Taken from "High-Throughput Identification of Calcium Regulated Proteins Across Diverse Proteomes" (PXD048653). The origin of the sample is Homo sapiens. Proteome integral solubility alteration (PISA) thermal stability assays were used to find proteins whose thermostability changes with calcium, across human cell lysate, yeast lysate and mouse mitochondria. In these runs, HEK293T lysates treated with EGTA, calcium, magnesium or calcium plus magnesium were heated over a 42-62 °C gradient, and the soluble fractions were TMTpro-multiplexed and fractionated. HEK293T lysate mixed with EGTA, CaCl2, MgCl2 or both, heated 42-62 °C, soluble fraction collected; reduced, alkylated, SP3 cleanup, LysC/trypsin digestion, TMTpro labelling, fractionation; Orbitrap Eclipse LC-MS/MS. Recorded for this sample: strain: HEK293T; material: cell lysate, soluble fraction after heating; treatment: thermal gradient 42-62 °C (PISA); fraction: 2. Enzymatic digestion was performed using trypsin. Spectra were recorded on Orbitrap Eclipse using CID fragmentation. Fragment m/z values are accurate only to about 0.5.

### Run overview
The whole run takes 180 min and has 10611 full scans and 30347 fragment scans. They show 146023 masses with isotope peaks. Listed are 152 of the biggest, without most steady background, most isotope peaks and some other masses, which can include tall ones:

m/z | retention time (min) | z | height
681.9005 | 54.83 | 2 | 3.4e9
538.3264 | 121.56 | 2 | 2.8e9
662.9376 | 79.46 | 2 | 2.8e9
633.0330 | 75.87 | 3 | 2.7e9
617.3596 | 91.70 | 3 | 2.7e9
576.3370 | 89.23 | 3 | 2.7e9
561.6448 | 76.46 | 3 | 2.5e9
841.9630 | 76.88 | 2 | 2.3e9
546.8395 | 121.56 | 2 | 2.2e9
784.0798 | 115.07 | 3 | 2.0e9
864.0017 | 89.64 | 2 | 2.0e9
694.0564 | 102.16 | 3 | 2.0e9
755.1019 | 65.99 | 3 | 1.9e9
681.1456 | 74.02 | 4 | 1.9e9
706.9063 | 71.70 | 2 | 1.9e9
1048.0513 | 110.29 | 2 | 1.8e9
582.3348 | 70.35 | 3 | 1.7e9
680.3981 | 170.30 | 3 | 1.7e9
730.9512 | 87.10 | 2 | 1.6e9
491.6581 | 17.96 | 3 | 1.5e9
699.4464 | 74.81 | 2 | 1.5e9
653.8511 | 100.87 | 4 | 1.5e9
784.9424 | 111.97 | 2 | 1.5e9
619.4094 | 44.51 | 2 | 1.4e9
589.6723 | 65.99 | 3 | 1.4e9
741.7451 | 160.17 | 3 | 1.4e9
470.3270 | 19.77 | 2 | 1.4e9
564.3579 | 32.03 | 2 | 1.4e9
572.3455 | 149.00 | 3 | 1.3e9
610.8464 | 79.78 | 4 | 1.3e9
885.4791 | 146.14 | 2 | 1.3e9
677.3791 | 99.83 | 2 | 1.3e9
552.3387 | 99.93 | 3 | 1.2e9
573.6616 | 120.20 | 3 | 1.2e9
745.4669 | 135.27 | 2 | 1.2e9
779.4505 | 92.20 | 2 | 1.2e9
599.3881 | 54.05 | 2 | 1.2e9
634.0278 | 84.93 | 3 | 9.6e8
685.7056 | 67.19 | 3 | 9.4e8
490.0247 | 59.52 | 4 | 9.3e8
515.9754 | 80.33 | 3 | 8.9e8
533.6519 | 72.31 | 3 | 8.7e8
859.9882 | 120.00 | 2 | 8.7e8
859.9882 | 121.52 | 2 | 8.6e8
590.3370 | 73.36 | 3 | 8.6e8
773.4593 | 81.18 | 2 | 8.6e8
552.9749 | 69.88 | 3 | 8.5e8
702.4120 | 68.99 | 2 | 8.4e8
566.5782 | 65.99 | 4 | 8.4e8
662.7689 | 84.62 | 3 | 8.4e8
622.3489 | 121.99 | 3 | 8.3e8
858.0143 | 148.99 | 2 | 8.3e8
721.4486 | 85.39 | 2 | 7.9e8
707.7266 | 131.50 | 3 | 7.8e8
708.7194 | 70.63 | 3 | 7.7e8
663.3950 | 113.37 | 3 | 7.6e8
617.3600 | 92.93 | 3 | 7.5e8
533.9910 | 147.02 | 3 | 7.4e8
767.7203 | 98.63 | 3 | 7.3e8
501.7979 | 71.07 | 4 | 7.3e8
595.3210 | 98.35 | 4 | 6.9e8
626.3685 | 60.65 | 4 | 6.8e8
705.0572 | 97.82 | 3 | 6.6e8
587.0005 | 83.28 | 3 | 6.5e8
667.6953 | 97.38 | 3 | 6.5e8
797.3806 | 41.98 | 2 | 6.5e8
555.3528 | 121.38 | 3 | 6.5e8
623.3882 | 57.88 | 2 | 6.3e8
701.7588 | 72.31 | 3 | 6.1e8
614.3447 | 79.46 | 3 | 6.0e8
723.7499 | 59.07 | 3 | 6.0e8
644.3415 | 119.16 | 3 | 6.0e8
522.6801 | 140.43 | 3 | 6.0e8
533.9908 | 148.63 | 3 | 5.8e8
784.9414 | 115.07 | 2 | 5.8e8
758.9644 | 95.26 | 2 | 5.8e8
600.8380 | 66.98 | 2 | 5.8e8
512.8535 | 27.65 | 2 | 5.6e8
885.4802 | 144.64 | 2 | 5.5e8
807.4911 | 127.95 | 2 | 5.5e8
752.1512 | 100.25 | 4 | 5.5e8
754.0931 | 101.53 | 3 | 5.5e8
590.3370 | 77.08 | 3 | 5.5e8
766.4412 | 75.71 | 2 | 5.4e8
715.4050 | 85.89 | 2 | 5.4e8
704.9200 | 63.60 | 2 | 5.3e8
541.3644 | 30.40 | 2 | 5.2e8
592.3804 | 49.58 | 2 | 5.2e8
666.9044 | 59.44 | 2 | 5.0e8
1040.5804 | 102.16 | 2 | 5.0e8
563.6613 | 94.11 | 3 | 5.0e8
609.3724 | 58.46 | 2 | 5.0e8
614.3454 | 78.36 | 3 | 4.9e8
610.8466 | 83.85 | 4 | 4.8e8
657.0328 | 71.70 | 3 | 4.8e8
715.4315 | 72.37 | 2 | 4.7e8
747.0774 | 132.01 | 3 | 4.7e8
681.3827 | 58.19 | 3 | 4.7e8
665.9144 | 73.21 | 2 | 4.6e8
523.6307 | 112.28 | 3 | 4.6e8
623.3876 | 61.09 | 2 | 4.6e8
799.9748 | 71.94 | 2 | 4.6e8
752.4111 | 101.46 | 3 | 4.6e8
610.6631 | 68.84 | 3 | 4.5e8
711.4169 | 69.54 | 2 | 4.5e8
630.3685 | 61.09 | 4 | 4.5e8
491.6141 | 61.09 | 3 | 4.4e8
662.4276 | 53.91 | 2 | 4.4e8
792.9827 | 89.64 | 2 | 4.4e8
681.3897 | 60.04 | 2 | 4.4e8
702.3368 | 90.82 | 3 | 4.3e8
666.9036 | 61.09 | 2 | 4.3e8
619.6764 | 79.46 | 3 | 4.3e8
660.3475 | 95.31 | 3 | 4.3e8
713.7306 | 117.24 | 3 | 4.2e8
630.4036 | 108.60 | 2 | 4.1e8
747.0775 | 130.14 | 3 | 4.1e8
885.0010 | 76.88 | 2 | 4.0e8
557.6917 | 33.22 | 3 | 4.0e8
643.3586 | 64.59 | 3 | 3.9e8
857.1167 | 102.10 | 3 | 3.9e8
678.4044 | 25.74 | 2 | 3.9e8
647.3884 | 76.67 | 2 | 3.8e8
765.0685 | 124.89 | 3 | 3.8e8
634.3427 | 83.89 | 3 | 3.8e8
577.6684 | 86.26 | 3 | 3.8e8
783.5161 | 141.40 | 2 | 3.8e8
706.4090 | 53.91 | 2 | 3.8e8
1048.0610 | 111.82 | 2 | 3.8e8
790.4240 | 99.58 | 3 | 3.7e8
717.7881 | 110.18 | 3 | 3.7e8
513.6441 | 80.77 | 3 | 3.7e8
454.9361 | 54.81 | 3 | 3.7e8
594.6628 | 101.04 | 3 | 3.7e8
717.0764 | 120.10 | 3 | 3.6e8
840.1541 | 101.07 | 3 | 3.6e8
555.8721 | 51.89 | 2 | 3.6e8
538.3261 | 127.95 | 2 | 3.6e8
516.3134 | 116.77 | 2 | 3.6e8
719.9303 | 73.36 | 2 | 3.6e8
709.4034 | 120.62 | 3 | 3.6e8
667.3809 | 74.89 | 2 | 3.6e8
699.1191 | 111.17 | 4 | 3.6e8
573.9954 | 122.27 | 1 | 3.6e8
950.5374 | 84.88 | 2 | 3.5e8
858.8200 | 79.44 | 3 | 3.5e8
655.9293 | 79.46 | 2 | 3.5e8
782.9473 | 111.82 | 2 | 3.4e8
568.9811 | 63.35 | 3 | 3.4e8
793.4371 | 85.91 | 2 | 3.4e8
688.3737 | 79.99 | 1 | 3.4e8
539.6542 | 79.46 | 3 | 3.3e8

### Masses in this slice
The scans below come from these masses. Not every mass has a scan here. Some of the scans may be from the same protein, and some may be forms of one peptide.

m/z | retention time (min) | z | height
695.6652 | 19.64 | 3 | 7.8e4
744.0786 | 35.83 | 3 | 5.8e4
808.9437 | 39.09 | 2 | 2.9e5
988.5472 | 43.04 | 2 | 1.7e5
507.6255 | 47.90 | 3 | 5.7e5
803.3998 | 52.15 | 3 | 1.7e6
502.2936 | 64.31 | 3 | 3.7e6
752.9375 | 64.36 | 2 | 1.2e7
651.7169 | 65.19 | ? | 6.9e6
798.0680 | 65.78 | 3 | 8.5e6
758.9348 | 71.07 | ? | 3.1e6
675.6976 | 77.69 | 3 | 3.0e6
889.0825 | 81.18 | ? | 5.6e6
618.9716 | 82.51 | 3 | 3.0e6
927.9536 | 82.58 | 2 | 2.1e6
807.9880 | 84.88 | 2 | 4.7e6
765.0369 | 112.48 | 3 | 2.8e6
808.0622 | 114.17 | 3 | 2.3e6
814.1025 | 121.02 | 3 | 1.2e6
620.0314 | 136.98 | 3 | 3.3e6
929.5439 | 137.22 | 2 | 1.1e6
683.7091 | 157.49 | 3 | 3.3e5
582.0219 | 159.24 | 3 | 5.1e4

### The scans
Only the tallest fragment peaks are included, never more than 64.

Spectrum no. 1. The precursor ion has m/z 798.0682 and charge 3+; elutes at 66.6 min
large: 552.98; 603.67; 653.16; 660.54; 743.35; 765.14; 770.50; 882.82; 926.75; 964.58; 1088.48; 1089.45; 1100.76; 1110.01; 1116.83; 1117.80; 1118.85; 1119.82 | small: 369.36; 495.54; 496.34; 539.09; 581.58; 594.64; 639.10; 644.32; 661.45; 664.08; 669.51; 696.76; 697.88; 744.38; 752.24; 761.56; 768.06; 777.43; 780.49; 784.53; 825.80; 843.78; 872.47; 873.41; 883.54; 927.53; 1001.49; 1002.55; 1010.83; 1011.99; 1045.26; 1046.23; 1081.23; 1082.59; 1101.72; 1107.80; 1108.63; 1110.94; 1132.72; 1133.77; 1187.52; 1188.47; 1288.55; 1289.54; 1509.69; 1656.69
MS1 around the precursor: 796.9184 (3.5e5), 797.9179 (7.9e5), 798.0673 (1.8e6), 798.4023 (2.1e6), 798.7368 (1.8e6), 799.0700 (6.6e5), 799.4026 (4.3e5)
Peak assignments: 369.36 (b(1)++); 552.98 (b(4)++); 603.67 (b(5)++); 653.16 (b(6)++); 696.76 (b(7)++); 743.35 (y(5)); 744.38 (y(5) isotope); 825.80 (b(9)++); 872.47 (y(6)); 873.41 (y(6) isotope); 882.82 (b(10)++); 1001.49 (y(7)); 1088.48 (y(8)); 1100.76 (b(13)-H2O++); 1110.01 (b(13)++); 1187.52 (y(9)); 1288.55 (y(10))
Peptide candidates: {"[+304.2071]-K[+304.2071]FGYTVSEENYMC[+57.0215]R": "99%"}

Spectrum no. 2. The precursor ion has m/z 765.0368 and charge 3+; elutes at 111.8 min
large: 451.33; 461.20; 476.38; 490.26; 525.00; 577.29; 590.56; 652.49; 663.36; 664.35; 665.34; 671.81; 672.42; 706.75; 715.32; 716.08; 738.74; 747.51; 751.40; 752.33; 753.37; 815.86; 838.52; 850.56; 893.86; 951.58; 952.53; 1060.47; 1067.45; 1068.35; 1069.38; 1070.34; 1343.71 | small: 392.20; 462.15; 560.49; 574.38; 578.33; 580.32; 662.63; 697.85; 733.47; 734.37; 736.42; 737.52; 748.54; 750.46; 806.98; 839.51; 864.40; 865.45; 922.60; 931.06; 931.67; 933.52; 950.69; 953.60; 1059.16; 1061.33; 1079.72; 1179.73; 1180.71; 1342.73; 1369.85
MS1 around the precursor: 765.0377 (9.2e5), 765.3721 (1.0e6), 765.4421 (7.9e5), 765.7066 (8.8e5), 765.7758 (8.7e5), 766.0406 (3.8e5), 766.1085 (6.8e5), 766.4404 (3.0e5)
Peak assignments: 476.38 (y(9)++); 490.26 (y(4)); 525.00 (b(6)++); 577.29 (y(5)); 578.33 (y(5) isotope); 580.32 (b(2)); 590.56 (b(7)++); 664.35 (y(6)); 665.34 (y(6) isotope); 671.81 (y(12)++ or b(8)++); 715.32 (b(9)++); 733.47 (y(7)-H2O); 751.40 (y(7)); 752.33 (y(7) isotope); 815.86 (b(11)++); 838.52 (b(4)); 839.51 (b(4) isotope); 864.40 (y(8)); 865.45 (y(8) isotope); 951.58 (b(5) or y(9)); 1060.47 (b(16)++); 1179.73 (b(7)); 1180.71 (b(7) isotope)
Peptide candidates: {"[+304.2071]-FQEELPMYSLSSSDEAR": "99%"}

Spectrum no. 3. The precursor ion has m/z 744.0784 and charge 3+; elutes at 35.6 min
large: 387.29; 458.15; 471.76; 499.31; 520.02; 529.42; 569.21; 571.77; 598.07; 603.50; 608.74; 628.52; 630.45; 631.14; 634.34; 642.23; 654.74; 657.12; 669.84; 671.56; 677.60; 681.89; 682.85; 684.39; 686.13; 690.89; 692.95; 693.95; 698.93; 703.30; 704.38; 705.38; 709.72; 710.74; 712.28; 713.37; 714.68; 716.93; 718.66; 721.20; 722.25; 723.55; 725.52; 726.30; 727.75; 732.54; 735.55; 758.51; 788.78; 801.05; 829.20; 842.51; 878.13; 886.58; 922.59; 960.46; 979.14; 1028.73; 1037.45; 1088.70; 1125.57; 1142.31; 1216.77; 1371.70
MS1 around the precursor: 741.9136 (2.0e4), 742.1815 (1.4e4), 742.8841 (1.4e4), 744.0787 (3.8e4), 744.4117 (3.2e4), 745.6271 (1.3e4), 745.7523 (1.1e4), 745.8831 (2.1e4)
Peak assignments: 387.29 (y(3)); 458.15 (y(4)); 529.42 (y(5)); 571.77 (y(10)++); 603.50 (b(3)); 608.74 (b(8)++); 630.45 (y(6)); 686.13 (y(12)++); 758.51 (y(7)); 801.05 (b(11)++); 842.51 (b(12)-H2O++ or b(5)-NH3); 878.13 (b(13)-H2O++); 886.58 (y(8)); 922.59 (b(14)++); 960.46 (b(6)); 979.14 (b(15)++); 1028.73 (b(16)++); 1088.70 (b(7)); 1216.77 (b(8)); 1371.70 (y(12))
Peptide candidates: {"[+304.2071]-QGLQQTQQQQQTAALVR": "99%"}

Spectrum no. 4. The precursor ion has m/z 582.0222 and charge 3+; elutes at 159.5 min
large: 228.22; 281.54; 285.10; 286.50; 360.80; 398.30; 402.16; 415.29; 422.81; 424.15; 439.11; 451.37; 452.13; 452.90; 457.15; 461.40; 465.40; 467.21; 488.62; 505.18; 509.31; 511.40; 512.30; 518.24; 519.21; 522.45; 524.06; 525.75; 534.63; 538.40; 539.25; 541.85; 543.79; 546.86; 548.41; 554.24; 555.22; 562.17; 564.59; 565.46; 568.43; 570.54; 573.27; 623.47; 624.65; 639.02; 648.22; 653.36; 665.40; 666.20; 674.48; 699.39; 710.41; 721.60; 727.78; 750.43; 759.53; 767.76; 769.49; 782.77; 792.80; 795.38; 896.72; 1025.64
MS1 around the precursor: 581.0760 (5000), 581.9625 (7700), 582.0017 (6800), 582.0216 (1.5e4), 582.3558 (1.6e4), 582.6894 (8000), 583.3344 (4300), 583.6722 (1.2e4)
Peak assignments: 228.22 (b(2)); 285.10 (b(3)); 398.30 (b(4)); 451.37 (y(1)); 461.40 (b(9)++); 512.30 (y(7)++); 538.40 (y(2)); 653.36 (y(3)); 710.41 (y(4)); 721.60 (b(7) or y(11)-H2O++)
Peptide candidates: {"NLGIPIITVLGDSK[+304.2071]": "99%"}

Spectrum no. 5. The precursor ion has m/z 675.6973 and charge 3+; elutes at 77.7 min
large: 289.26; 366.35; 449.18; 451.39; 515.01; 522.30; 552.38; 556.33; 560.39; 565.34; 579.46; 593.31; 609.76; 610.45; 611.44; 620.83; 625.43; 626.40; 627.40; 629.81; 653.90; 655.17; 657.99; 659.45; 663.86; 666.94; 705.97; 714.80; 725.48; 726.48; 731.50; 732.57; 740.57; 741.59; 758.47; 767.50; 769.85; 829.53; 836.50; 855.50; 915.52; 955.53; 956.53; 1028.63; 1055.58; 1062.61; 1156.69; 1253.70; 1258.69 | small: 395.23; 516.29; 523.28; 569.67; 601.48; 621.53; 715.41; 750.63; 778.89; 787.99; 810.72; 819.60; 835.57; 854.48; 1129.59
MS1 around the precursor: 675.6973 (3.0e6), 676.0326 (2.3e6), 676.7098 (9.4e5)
Peak assignments: 451.39 (y(1)); 515.01 (b(7)++); 565.34 (b(8)++); 579.46 (y(2)); 620.83 (b(9)-H2O++); 629.81 (b(9)++); 714.80 (b(11)-H2O++); 750.63 (y(4)-NH3); 767.50 (y(4)); 778.89 (b(12)-H2O++); 787.99 (b(12)++); 915.52 (b(6)); 1028.63 (b(7)); 1129.59 (b(8)); 1258.69 (b(9))
Peptide candidates: {"[+304.2071]-SMFTSGLTESTQK[+304.2071]": "99%"}

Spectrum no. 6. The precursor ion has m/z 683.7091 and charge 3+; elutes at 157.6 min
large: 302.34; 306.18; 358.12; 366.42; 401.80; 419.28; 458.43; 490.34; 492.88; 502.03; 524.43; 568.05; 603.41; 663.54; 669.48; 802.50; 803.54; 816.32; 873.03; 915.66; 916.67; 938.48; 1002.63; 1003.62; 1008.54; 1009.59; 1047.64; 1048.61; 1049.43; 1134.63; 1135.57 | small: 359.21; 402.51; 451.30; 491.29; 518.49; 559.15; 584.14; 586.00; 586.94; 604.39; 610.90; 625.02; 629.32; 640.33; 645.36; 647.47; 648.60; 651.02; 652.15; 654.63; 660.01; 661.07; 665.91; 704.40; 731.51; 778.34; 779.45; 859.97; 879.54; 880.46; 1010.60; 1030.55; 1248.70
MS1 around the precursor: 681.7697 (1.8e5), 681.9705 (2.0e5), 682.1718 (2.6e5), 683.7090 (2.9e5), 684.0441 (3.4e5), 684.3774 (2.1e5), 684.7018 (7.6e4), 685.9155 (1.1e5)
Peak assignments: 302.34 (b(3)++); 306.18 (y(2)); 366.42 (b(4)++); 401.80 (b(5)++); 419.28 (y(3) or b(1)); 458.43 (b(6)++); 490.34 (b(2)); 491.29 (b(2) isotope); 502.03 (b(7)++); 518.49 (y(4)); 524.43 (y(9)++); 568.05 (y(10)++); 586.00 (b(9)++); 603.41 (b(3)); 604.39 (b(3) isotope); 629.32 (y(5)-H2O); 647.47 (y(5)); 651.02 (y(12)-H2O++); 660.01 (y(12)++); 731.51 (b(4)); 778.34 (y(6)); 802.50 (b(5)); 803.54 (b(5) isotope); 816.32 (y(15)++ or b(13)++); 879.54 (y(7)); 915.66 (b(6)); 938.48 (b(15)++); 1002.63 (b(7)); 1030.55 (y(9)-NH3); 1047.64 (y(9)); 1134.63 (y(10))
Peptide candidates: {"[+304.2071]-NALQAISPATMEVLMR": "99%"}

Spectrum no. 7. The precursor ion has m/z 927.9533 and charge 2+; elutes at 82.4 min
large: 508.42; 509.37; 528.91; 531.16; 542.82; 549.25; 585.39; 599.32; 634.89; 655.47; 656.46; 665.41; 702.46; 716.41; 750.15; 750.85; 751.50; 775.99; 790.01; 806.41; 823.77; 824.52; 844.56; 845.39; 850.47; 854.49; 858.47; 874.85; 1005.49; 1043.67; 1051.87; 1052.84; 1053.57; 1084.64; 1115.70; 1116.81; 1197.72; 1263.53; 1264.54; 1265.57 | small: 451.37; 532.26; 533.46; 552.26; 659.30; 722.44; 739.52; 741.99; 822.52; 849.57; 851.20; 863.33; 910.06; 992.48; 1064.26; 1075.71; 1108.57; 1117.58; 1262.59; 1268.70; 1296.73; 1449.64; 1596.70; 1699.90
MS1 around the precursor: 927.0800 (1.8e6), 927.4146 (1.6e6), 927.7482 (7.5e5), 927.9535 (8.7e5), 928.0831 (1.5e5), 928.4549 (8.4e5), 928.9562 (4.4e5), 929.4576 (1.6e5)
Peak assignments: 542.82 (b(7)++); 552.26 (b(2)); 599.32 (b(8)++); 634.89 (b(9)++); 665.41 (b(3)); 716.41 (b(10)++); 722.44 (b(4)); 790.01 (b(11)++); 822.52 (a(5)); 850.47 (b(5)); 854.49 (b(12)++); 1005.49 (y(8)); 1084.64 (b(7)); 1197.72 (b(8)); 1268.70 (b(9))
Peptide candidates: {"[+304.2071]-C[+57.0215]SLGQPHIAYFEE": "99%"}

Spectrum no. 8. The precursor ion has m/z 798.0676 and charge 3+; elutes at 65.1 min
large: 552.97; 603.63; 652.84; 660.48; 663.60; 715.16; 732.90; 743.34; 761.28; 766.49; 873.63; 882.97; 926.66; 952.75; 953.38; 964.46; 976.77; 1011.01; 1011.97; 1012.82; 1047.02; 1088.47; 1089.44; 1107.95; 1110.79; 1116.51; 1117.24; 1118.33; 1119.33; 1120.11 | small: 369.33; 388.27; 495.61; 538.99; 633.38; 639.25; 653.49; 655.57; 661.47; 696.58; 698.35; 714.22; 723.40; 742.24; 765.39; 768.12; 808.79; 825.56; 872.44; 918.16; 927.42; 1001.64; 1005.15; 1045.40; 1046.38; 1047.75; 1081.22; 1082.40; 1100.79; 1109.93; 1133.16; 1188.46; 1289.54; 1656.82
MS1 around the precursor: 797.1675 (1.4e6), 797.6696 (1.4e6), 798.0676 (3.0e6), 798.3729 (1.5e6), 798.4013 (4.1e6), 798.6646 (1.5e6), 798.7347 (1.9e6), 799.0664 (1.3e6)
Same precursor as scan 1, but 2 min earlier. Shared peaks include that scan's b(6)++, b(7)++, b(9)++, b(10)++, b(13)++, y(5), y(6) and y(8).
Peak assignments: 369.33 (b(1)++); 552.97 (b(4)++); 603.63 (b(5)++); 652.84 (b(6)++); 696.58 (b(7)++); 743.34 (y(5)); 761.28 (b(8)++); 825.56 (b(9)++); 872.44 (y(6)); 873.63 (b(10)-H2O++); 882.97 (b(10)++); 964.46 (b(11)++); 1088.47 (y(8)); 1100.79 (b(13)-H2O++); 1109.93 (b(13)++)
Peptide candidates: {"[+304.2071]-K[+304.2071]FGYTVSEENYMC[+57.0215]R": "90%"}

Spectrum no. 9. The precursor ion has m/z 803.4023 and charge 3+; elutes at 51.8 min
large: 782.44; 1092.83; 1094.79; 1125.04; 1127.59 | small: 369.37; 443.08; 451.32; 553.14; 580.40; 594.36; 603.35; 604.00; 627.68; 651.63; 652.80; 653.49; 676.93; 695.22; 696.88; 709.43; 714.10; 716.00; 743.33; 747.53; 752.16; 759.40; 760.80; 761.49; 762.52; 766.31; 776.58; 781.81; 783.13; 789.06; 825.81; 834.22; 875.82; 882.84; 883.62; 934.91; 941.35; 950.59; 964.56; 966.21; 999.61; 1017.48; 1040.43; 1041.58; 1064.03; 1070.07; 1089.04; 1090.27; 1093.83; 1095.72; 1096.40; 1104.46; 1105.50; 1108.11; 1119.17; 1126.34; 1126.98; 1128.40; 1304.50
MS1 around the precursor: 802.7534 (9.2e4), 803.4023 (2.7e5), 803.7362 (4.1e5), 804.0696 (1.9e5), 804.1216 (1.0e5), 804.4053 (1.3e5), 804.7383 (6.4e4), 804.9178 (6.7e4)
Peak assignments: 603.35 (b(5)++); 1104.46 (y(8))
Peptide candidates: {"[+304.2071]-K[+304.2071]FGYTVSEENYM[+15.9949]C[+57.0215]R": "90%"}

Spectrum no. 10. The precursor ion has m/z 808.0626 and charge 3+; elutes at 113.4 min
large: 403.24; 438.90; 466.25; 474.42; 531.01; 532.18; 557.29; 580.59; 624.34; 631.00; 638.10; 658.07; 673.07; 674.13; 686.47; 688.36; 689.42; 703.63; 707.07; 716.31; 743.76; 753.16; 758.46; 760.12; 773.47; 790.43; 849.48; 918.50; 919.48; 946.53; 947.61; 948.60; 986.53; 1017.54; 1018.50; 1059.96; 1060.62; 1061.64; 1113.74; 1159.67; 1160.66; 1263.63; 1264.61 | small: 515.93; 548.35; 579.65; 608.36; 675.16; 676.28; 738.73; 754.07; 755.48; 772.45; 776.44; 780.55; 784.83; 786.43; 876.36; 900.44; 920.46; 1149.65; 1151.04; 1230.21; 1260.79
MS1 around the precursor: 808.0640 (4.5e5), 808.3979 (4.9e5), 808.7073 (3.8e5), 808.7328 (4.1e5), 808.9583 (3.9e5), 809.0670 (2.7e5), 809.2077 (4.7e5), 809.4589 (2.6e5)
Peak assignments: none
Peptide candidates: unassigned

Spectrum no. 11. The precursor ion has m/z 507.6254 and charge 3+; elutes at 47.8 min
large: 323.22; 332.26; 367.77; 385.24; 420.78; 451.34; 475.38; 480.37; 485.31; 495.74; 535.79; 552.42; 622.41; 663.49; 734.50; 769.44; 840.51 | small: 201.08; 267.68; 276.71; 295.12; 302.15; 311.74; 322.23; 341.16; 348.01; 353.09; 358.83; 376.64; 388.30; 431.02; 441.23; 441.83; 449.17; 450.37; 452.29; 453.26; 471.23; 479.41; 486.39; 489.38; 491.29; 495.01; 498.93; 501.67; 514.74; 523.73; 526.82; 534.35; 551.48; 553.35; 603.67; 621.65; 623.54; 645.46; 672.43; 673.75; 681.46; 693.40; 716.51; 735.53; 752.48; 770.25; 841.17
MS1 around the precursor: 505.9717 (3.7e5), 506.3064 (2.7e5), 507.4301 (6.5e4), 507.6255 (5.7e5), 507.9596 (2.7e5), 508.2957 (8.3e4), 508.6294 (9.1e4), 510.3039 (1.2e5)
Peak assignments: 385.24 (b(4)++); 420.78 (b(5)++); 441.23 (y(5)-H2O++); 450.37 (y(5)++); 451.34 (y(1)); 452.29 (y(1) isotope); 475.38 (b(2)); 485.31 (b(6)++); 534.35 (y(2)-H2O); 535.79 (b(7)++); 552.42 (y(2)); 553.35 (y(2) isotope); 622.41 (b(3)); 623.54 (b(3) isotope); 663.49 (y(3)-H2O); 681.46 (y(3)); 734.50 (y(4)-H2O); 735.53 (y(4)-H2O isotope); 752.48 (y(4)); 769.44 (b(4)); 770.25 (b(4) isotope); 840.51 (b(5))
Peptide candidates: {"[+304.2071]-AVFM[+15.9949]AETK[+304.2071]": "99%"}

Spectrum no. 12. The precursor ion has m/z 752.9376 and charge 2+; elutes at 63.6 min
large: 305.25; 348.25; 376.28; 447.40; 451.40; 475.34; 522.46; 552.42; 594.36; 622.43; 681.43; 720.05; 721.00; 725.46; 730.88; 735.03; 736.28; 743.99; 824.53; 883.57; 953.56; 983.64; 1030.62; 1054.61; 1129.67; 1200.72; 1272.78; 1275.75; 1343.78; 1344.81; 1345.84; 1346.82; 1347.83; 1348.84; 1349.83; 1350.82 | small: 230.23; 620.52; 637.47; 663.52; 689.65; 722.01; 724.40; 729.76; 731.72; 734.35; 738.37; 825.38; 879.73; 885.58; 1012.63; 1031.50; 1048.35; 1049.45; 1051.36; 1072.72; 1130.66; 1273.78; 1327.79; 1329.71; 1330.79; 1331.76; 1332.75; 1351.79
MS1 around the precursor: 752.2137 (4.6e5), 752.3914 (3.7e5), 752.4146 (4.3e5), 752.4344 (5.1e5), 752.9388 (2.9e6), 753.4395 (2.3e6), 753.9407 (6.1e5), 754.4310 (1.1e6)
Against scan 11, the neutral mass is about 15.99 Da lighter. The peaks in common include that scan's b(2), b(3), y(1), y(2) and y(3). Shifted by that mass: scan 11's b(5) to 824.53.
Peak assignments: 348.25 (a(1)); 376.28 (b(1)); 447.40 (a(2)); 451.40 (y(1)); 475.34 (b(2)); 552.42 (y(2)); 594.36 (a(3)); 622.43 (b(3)); 663.52 (y(3)-H2O); 681.43 (y(3)); 725.46 (a(4)); 743.99 (parent-H2O++); 824.53 (b(5)); 825.38 (b(5) isotope); 883.57 (y(5)); 953.56 (b(6)); 1012.63 (y(6)-H2O); 1030.62 (y(6)); 1031.50 (y(6) isotope); 1054.61 (b(7)); 1129.67 (y(7)); 1130.66 (y(7) isotope)
Peptide candidates: {"[+304.2071]-AVFMAETK[+304.2071]": "99%"}

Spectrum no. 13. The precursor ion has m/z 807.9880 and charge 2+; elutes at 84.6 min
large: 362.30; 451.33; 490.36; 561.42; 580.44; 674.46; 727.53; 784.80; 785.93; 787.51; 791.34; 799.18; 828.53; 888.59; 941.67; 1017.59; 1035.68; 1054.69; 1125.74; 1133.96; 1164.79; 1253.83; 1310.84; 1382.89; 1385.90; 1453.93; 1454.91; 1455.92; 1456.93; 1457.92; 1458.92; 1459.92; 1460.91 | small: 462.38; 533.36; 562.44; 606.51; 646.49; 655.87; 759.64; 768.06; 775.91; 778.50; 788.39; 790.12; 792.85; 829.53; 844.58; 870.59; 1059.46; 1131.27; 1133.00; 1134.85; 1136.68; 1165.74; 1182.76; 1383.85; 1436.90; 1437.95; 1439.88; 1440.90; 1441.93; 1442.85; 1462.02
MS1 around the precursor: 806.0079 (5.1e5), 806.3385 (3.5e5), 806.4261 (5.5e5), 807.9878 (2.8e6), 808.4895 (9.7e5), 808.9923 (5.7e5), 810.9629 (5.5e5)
Peak assignments: 362.30 (b(1)); 451.33 (y(1)); 462.38 (a(2)); 490.36 (b(2)); 533.36 (a(3)); 561.42 (b(3)); 580.44 (y(2)); 646.49 (a(4)); 674.46 (b(4)); 727.53 (y(3)); 759.64 (a(5)); 787.51 (b(5)); 788.39 (b(5) isotope); 799.18 (parent-H2O++); 828.53 (y(4)); 829.53 (y(4) isotope); 870.59 (b(6)-H2O); 888.59 (b(6)); 941.67 (y(5)); 1017.59 (b(7)-H2O); 1035.68 (b(7)); 1054.69 (y(6)); 1125.74 (y(7)); 1136.68 (a(8)); 1164.79 (b(8)); 1165.74 (b(8) isotope); 1253.83 (y(8))
Peptide candidates: {"[+304.2071]-GQALITFEK[+304.2071]": "99%"}

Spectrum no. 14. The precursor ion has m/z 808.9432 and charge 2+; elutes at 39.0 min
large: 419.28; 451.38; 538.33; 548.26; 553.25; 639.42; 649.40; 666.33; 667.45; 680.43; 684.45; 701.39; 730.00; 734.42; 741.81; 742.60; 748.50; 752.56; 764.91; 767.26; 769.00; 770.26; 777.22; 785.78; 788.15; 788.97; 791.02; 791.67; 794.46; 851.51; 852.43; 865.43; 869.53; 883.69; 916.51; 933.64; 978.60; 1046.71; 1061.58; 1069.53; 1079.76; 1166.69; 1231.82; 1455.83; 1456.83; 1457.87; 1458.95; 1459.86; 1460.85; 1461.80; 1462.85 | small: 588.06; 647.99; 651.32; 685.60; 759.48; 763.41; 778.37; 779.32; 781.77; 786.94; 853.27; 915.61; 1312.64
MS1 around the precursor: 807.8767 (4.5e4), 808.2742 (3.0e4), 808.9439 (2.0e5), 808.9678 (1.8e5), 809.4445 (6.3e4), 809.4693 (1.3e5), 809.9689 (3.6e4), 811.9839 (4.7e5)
Peak assignments: 419.28 (b(1)); 451.38 (y(1)); 538.33 (y(2)); 548.26 (b(2)); 639.42 (y(3)); 734.42 (b(4)); 752.56 (y(4)); 865.43 (b(5)); 883.69 (y(5)); 978.60 (b(6)); 1061.58 (b(7)-H2O); 1069.53 (y(7)); 1079.76 (b(7)); 1166.69 (b(8))
Peptide candidates: {"[+304.2071]-NEGEMITSK[+304.2071]": "99%"}

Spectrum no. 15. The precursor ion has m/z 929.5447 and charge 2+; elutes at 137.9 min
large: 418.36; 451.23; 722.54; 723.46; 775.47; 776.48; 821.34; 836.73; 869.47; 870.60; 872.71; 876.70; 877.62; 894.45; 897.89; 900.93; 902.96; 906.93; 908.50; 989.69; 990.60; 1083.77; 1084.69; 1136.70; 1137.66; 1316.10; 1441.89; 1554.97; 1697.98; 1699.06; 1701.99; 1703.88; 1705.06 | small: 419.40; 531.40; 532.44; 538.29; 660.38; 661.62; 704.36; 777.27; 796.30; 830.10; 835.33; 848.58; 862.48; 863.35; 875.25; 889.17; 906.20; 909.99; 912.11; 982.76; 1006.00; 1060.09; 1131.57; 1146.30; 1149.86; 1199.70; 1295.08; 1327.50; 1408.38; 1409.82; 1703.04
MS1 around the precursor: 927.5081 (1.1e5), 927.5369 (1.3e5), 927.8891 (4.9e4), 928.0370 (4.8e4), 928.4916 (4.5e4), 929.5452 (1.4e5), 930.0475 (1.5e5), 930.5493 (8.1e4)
Peak assignments: 418.36 (b(1)); 451.23 (y(1)); 531.40 (b(2)); 538.29 (y(2)); 660.38 (b(3)); 722.54 (y(4)); 723.46 (y(4) isotope); 775.47 (b(4)); 776.48 (b(4) isotope); 848.58 (a(5)); 869.47 (y(5)); 870.60 (y(5) isotope); 876.70 (b(5)); 982.76 (y(6)); 989.69 (b(6)); 1083.77 (y(7)); 1136.70 (b(7))
Peptide candidates: {"[+304.2071]-LLEDTLFPSSK[+304.2071]": "99%"}

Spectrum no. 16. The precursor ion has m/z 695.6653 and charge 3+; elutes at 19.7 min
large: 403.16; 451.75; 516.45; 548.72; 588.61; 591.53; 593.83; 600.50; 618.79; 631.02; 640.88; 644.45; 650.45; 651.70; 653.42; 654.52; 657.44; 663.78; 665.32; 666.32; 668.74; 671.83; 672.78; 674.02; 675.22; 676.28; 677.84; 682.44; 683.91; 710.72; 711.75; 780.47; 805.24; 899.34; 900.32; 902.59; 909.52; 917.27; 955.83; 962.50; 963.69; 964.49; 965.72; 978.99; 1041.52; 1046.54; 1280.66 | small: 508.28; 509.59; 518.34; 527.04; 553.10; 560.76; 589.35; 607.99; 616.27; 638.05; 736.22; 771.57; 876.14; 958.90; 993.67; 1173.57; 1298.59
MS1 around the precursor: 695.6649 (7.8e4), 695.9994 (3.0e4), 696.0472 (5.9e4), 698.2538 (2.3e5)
Peak assignments: 588.61 (y(9)++); 640.88 (b(9)++); 653.42 (y(10)++); 665.32 (b(4)); 682.44 (b(10)-H2O++); 780.47 (b(5)); 876.14 (b(13)++); 909.52 (b(6)); 955.83 (b(14)++); 1280.66 (b(9))
Peptide candidates: {"[+304.2071]-SSADDEIEETRVNC[+57.0215]R": "99%"}

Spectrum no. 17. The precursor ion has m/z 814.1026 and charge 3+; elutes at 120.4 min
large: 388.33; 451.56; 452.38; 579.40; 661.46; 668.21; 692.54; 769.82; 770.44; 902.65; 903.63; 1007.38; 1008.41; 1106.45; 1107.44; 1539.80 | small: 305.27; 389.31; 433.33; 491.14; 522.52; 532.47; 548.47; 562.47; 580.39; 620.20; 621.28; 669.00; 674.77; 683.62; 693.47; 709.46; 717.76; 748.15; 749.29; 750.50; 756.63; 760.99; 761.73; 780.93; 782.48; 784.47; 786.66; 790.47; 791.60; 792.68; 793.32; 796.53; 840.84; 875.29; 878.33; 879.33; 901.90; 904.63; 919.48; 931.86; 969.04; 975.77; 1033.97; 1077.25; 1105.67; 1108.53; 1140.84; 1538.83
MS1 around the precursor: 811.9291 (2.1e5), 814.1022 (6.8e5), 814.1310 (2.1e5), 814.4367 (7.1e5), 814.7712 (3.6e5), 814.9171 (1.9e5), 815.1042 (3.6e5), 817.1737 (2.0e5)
Peak assignments: 305.27 (b(2)); 433.33 (y(1)-H2O); 491.14 (b(4)); 562.47 (y(2)-NH3); 579.40 (y(2)); 580.39 (y(2) isotope); 620.20 (b(5)); 668.21 (y(6)++); 692.54 (y(3)); 693.47 (y(3) isotope); 717.76 (y(7)++); 749.29 (b(6)); 760.99 (b(10)-H2O++); 769.82 (b(10)++); 878.33 (b(7)); 902.65 (y(5)); 903.63 (y(5) isotope); 975.77 (y(11)++); 1007.38 (b(8)); 1106.45 (b(9)); 1538.83 (b(10))
Peptide candidates: {"[+42.0106]-MMADEEEEVK[+304.2071]PILQK[+304.2071]": "99%"}

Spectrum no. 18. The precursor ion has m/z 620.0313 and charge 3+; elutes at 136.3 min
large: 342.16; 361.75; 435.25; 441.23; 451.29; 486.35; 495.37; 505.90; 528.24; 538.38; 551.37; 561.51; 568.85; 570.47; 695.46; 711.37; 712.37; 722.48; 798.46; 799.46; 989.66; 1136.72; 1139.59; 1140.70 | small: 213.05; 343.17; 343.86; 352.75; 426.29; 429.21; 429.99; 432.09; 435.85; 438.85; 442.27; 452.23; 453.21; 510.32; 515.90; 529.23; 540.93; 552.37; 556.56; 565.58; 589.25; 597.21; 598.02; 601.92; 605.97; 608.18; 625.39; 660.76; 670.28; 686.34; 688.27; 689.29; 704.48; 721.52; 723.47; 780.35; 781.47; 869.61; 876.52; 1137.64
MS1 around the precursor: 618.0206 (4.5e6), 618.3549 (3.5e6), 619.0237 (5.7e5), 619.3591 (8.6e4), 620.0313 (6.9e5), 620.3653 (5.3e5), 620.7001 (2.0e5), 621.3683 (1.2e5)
Same neutral mass as scan 15, at another charge, but 2 min earlier. The peaks in common include that scan's b(5), b(6), b(7), y(1), y(2), y(4) and y(5).
Peak assignments: 361.75 (y(4)++); 426.29 (y(5)-H2O++); 435.25 (y(5)++); 438.85 (b(5)++); 451.29 (y(1)); 452.23 (y(1) isotope); 486.35 (b(6)-H2O++); 495.37 (b(6)++); 538.38 (y(2)); 568.85 (b(7)++); 625.39 (y(3)); 695.46 (b(10)-H2O++); 722.48 (y(4)); 723.47 (y(4) isotope); 869.61 (y(5)); 876.52 (b(5)); 989.66 (b(6)); 1136.72 (b(7)); 1137.64 (b(7) isotope)
Peptide candidates: {"[+304.2071]-LLEDTLFPSSK[+304.2071]": "99%"}

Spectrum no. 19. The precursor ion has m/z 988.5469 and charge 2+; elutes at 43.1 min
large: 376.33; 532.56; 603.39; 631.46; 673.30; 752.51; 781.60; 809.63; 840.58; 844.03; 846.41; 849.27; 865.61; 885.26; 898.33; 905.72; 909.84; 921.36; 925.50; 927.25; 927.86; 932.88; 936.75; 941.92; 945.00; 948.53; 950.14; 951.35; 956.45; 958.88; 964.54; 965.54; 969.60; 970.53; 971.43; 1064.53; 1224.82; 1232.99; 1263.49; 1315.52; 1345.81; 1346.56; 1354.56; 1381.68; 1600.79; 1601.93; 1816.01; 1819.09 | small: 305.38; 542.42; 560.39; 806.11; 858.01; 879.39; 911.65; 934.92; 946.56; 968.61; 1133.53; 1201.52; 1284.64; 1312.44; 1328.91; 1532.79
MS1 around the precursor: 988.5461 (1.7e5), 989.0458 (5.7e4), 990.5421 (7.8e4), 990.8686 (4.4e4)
Peak assignments: 376.33 (b(1)); 532.56 (a(3)); 542.42 (b(3)-H2O); 560.39 (b(3)); 603.39 (a(4)); 631.46 (b(4)); 752.51 (y(8)); 865.61 (y(9)); 936.75 (y(10)); 1224.82 (b(11)); 1345.81 (y(15)); 1600.79 (y(18)); 1601.93 (y(18) isotope)
Peptide candidates: {"[+304.2071]-APSAPPGTGALPPAAPSGR": "90%"}

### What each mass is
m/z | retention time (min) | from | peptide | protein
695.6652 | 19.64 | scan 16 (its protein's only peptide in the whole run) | [+304.2071]-SSADDEIEETRVNC[+57.0215]R | NSRP1 (rests on one peptide)
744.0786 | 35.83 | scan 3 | [+304.2071]-QGLQQTQQQQQTAALVR | MED12 (or a close relative)
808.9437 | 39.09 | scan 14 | [+304.2071]-NEGEMITSK[+304.2071] | XRN1
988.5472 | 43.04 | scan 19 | [+304.2071]-APSAPPGTGALPPAAPSGR | IRF2BPL
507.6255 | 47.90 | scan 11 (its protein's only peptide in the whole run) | [+304.2071]-AVFM[+15.9949]AETK[+304.2071] | ASL (rests on one peptide)
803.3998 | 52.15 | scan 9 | [+304.2071]-K[+304.2071]FGYTVSEENYM[+15.9949]C[+57.0215]R | GNPNAT1
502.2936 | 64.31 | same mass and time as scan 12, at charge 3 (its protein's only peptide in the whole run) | [+304.2071]-AVFMAETK[+304.2071] | ASL (rests on one peptide)
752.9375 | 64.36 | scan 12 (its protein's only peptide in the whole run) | [+304.2071]-AVFMAETK[+304.2071] | ASL (rests on one peptide)
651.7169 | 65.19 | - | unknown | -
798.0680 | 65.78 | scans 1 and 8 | [+304.2071]-K[+304.2071]FGYTVSEENYMC[+57.0215]R | GNPNAT1
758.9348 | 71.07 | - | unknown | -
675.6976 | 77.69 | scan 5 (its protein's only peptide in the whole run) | [+304.2071]-SMFTSGLTESTQK[+304.2071] | KBTBD8 (rests on one peptide)
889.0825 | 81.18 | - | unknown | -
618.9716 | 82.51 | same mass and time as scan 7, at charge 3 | [+304.2071]-C[+57.0215]SLGQPHIAYFEE | NMI
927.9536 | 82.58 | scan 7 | [+304.2071]-C[+57.0215]SLGQPHIAYFEE | NMI
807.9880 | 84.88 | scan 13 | [+304.2071]-GQALITFEK[+304.2071] | NMI
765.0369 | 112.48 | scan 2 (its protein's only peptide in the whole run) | [+304.2071]-FQEELPMYSLSSSDEAR | UEVLD (rests on one peptide)
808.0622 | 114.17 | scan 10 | unknown | -
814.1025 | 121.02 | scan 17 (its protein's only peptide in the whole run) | [+42.0106]-MMADEEEEVK[+304.2071]PILQK[+304.2071] | TTC5 (rests on one peptide)
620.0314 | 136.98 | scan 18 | [+304.2071]-LLEDTLFPSSK[+304.2071] | CHAMP1
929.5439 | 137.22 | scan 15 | [+304.2071]-LLEDTLFPSSK[+304.2071] | CHAMP1
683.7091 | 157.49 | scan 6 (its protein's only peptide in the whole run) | [+304.2071]-NALQAISPATMEVLMR | NBEAL1 (rests on one peptide)
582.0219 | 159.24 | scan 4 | NLGIPIITVLGDSK[+304.2071] | CKAP5

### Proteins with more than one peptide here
- Scans 7 and 13: 2 peptides of N-myc-interactor (NMI, Q13287). These scans cover residues 103-111 and 295-307 of its 307 residues.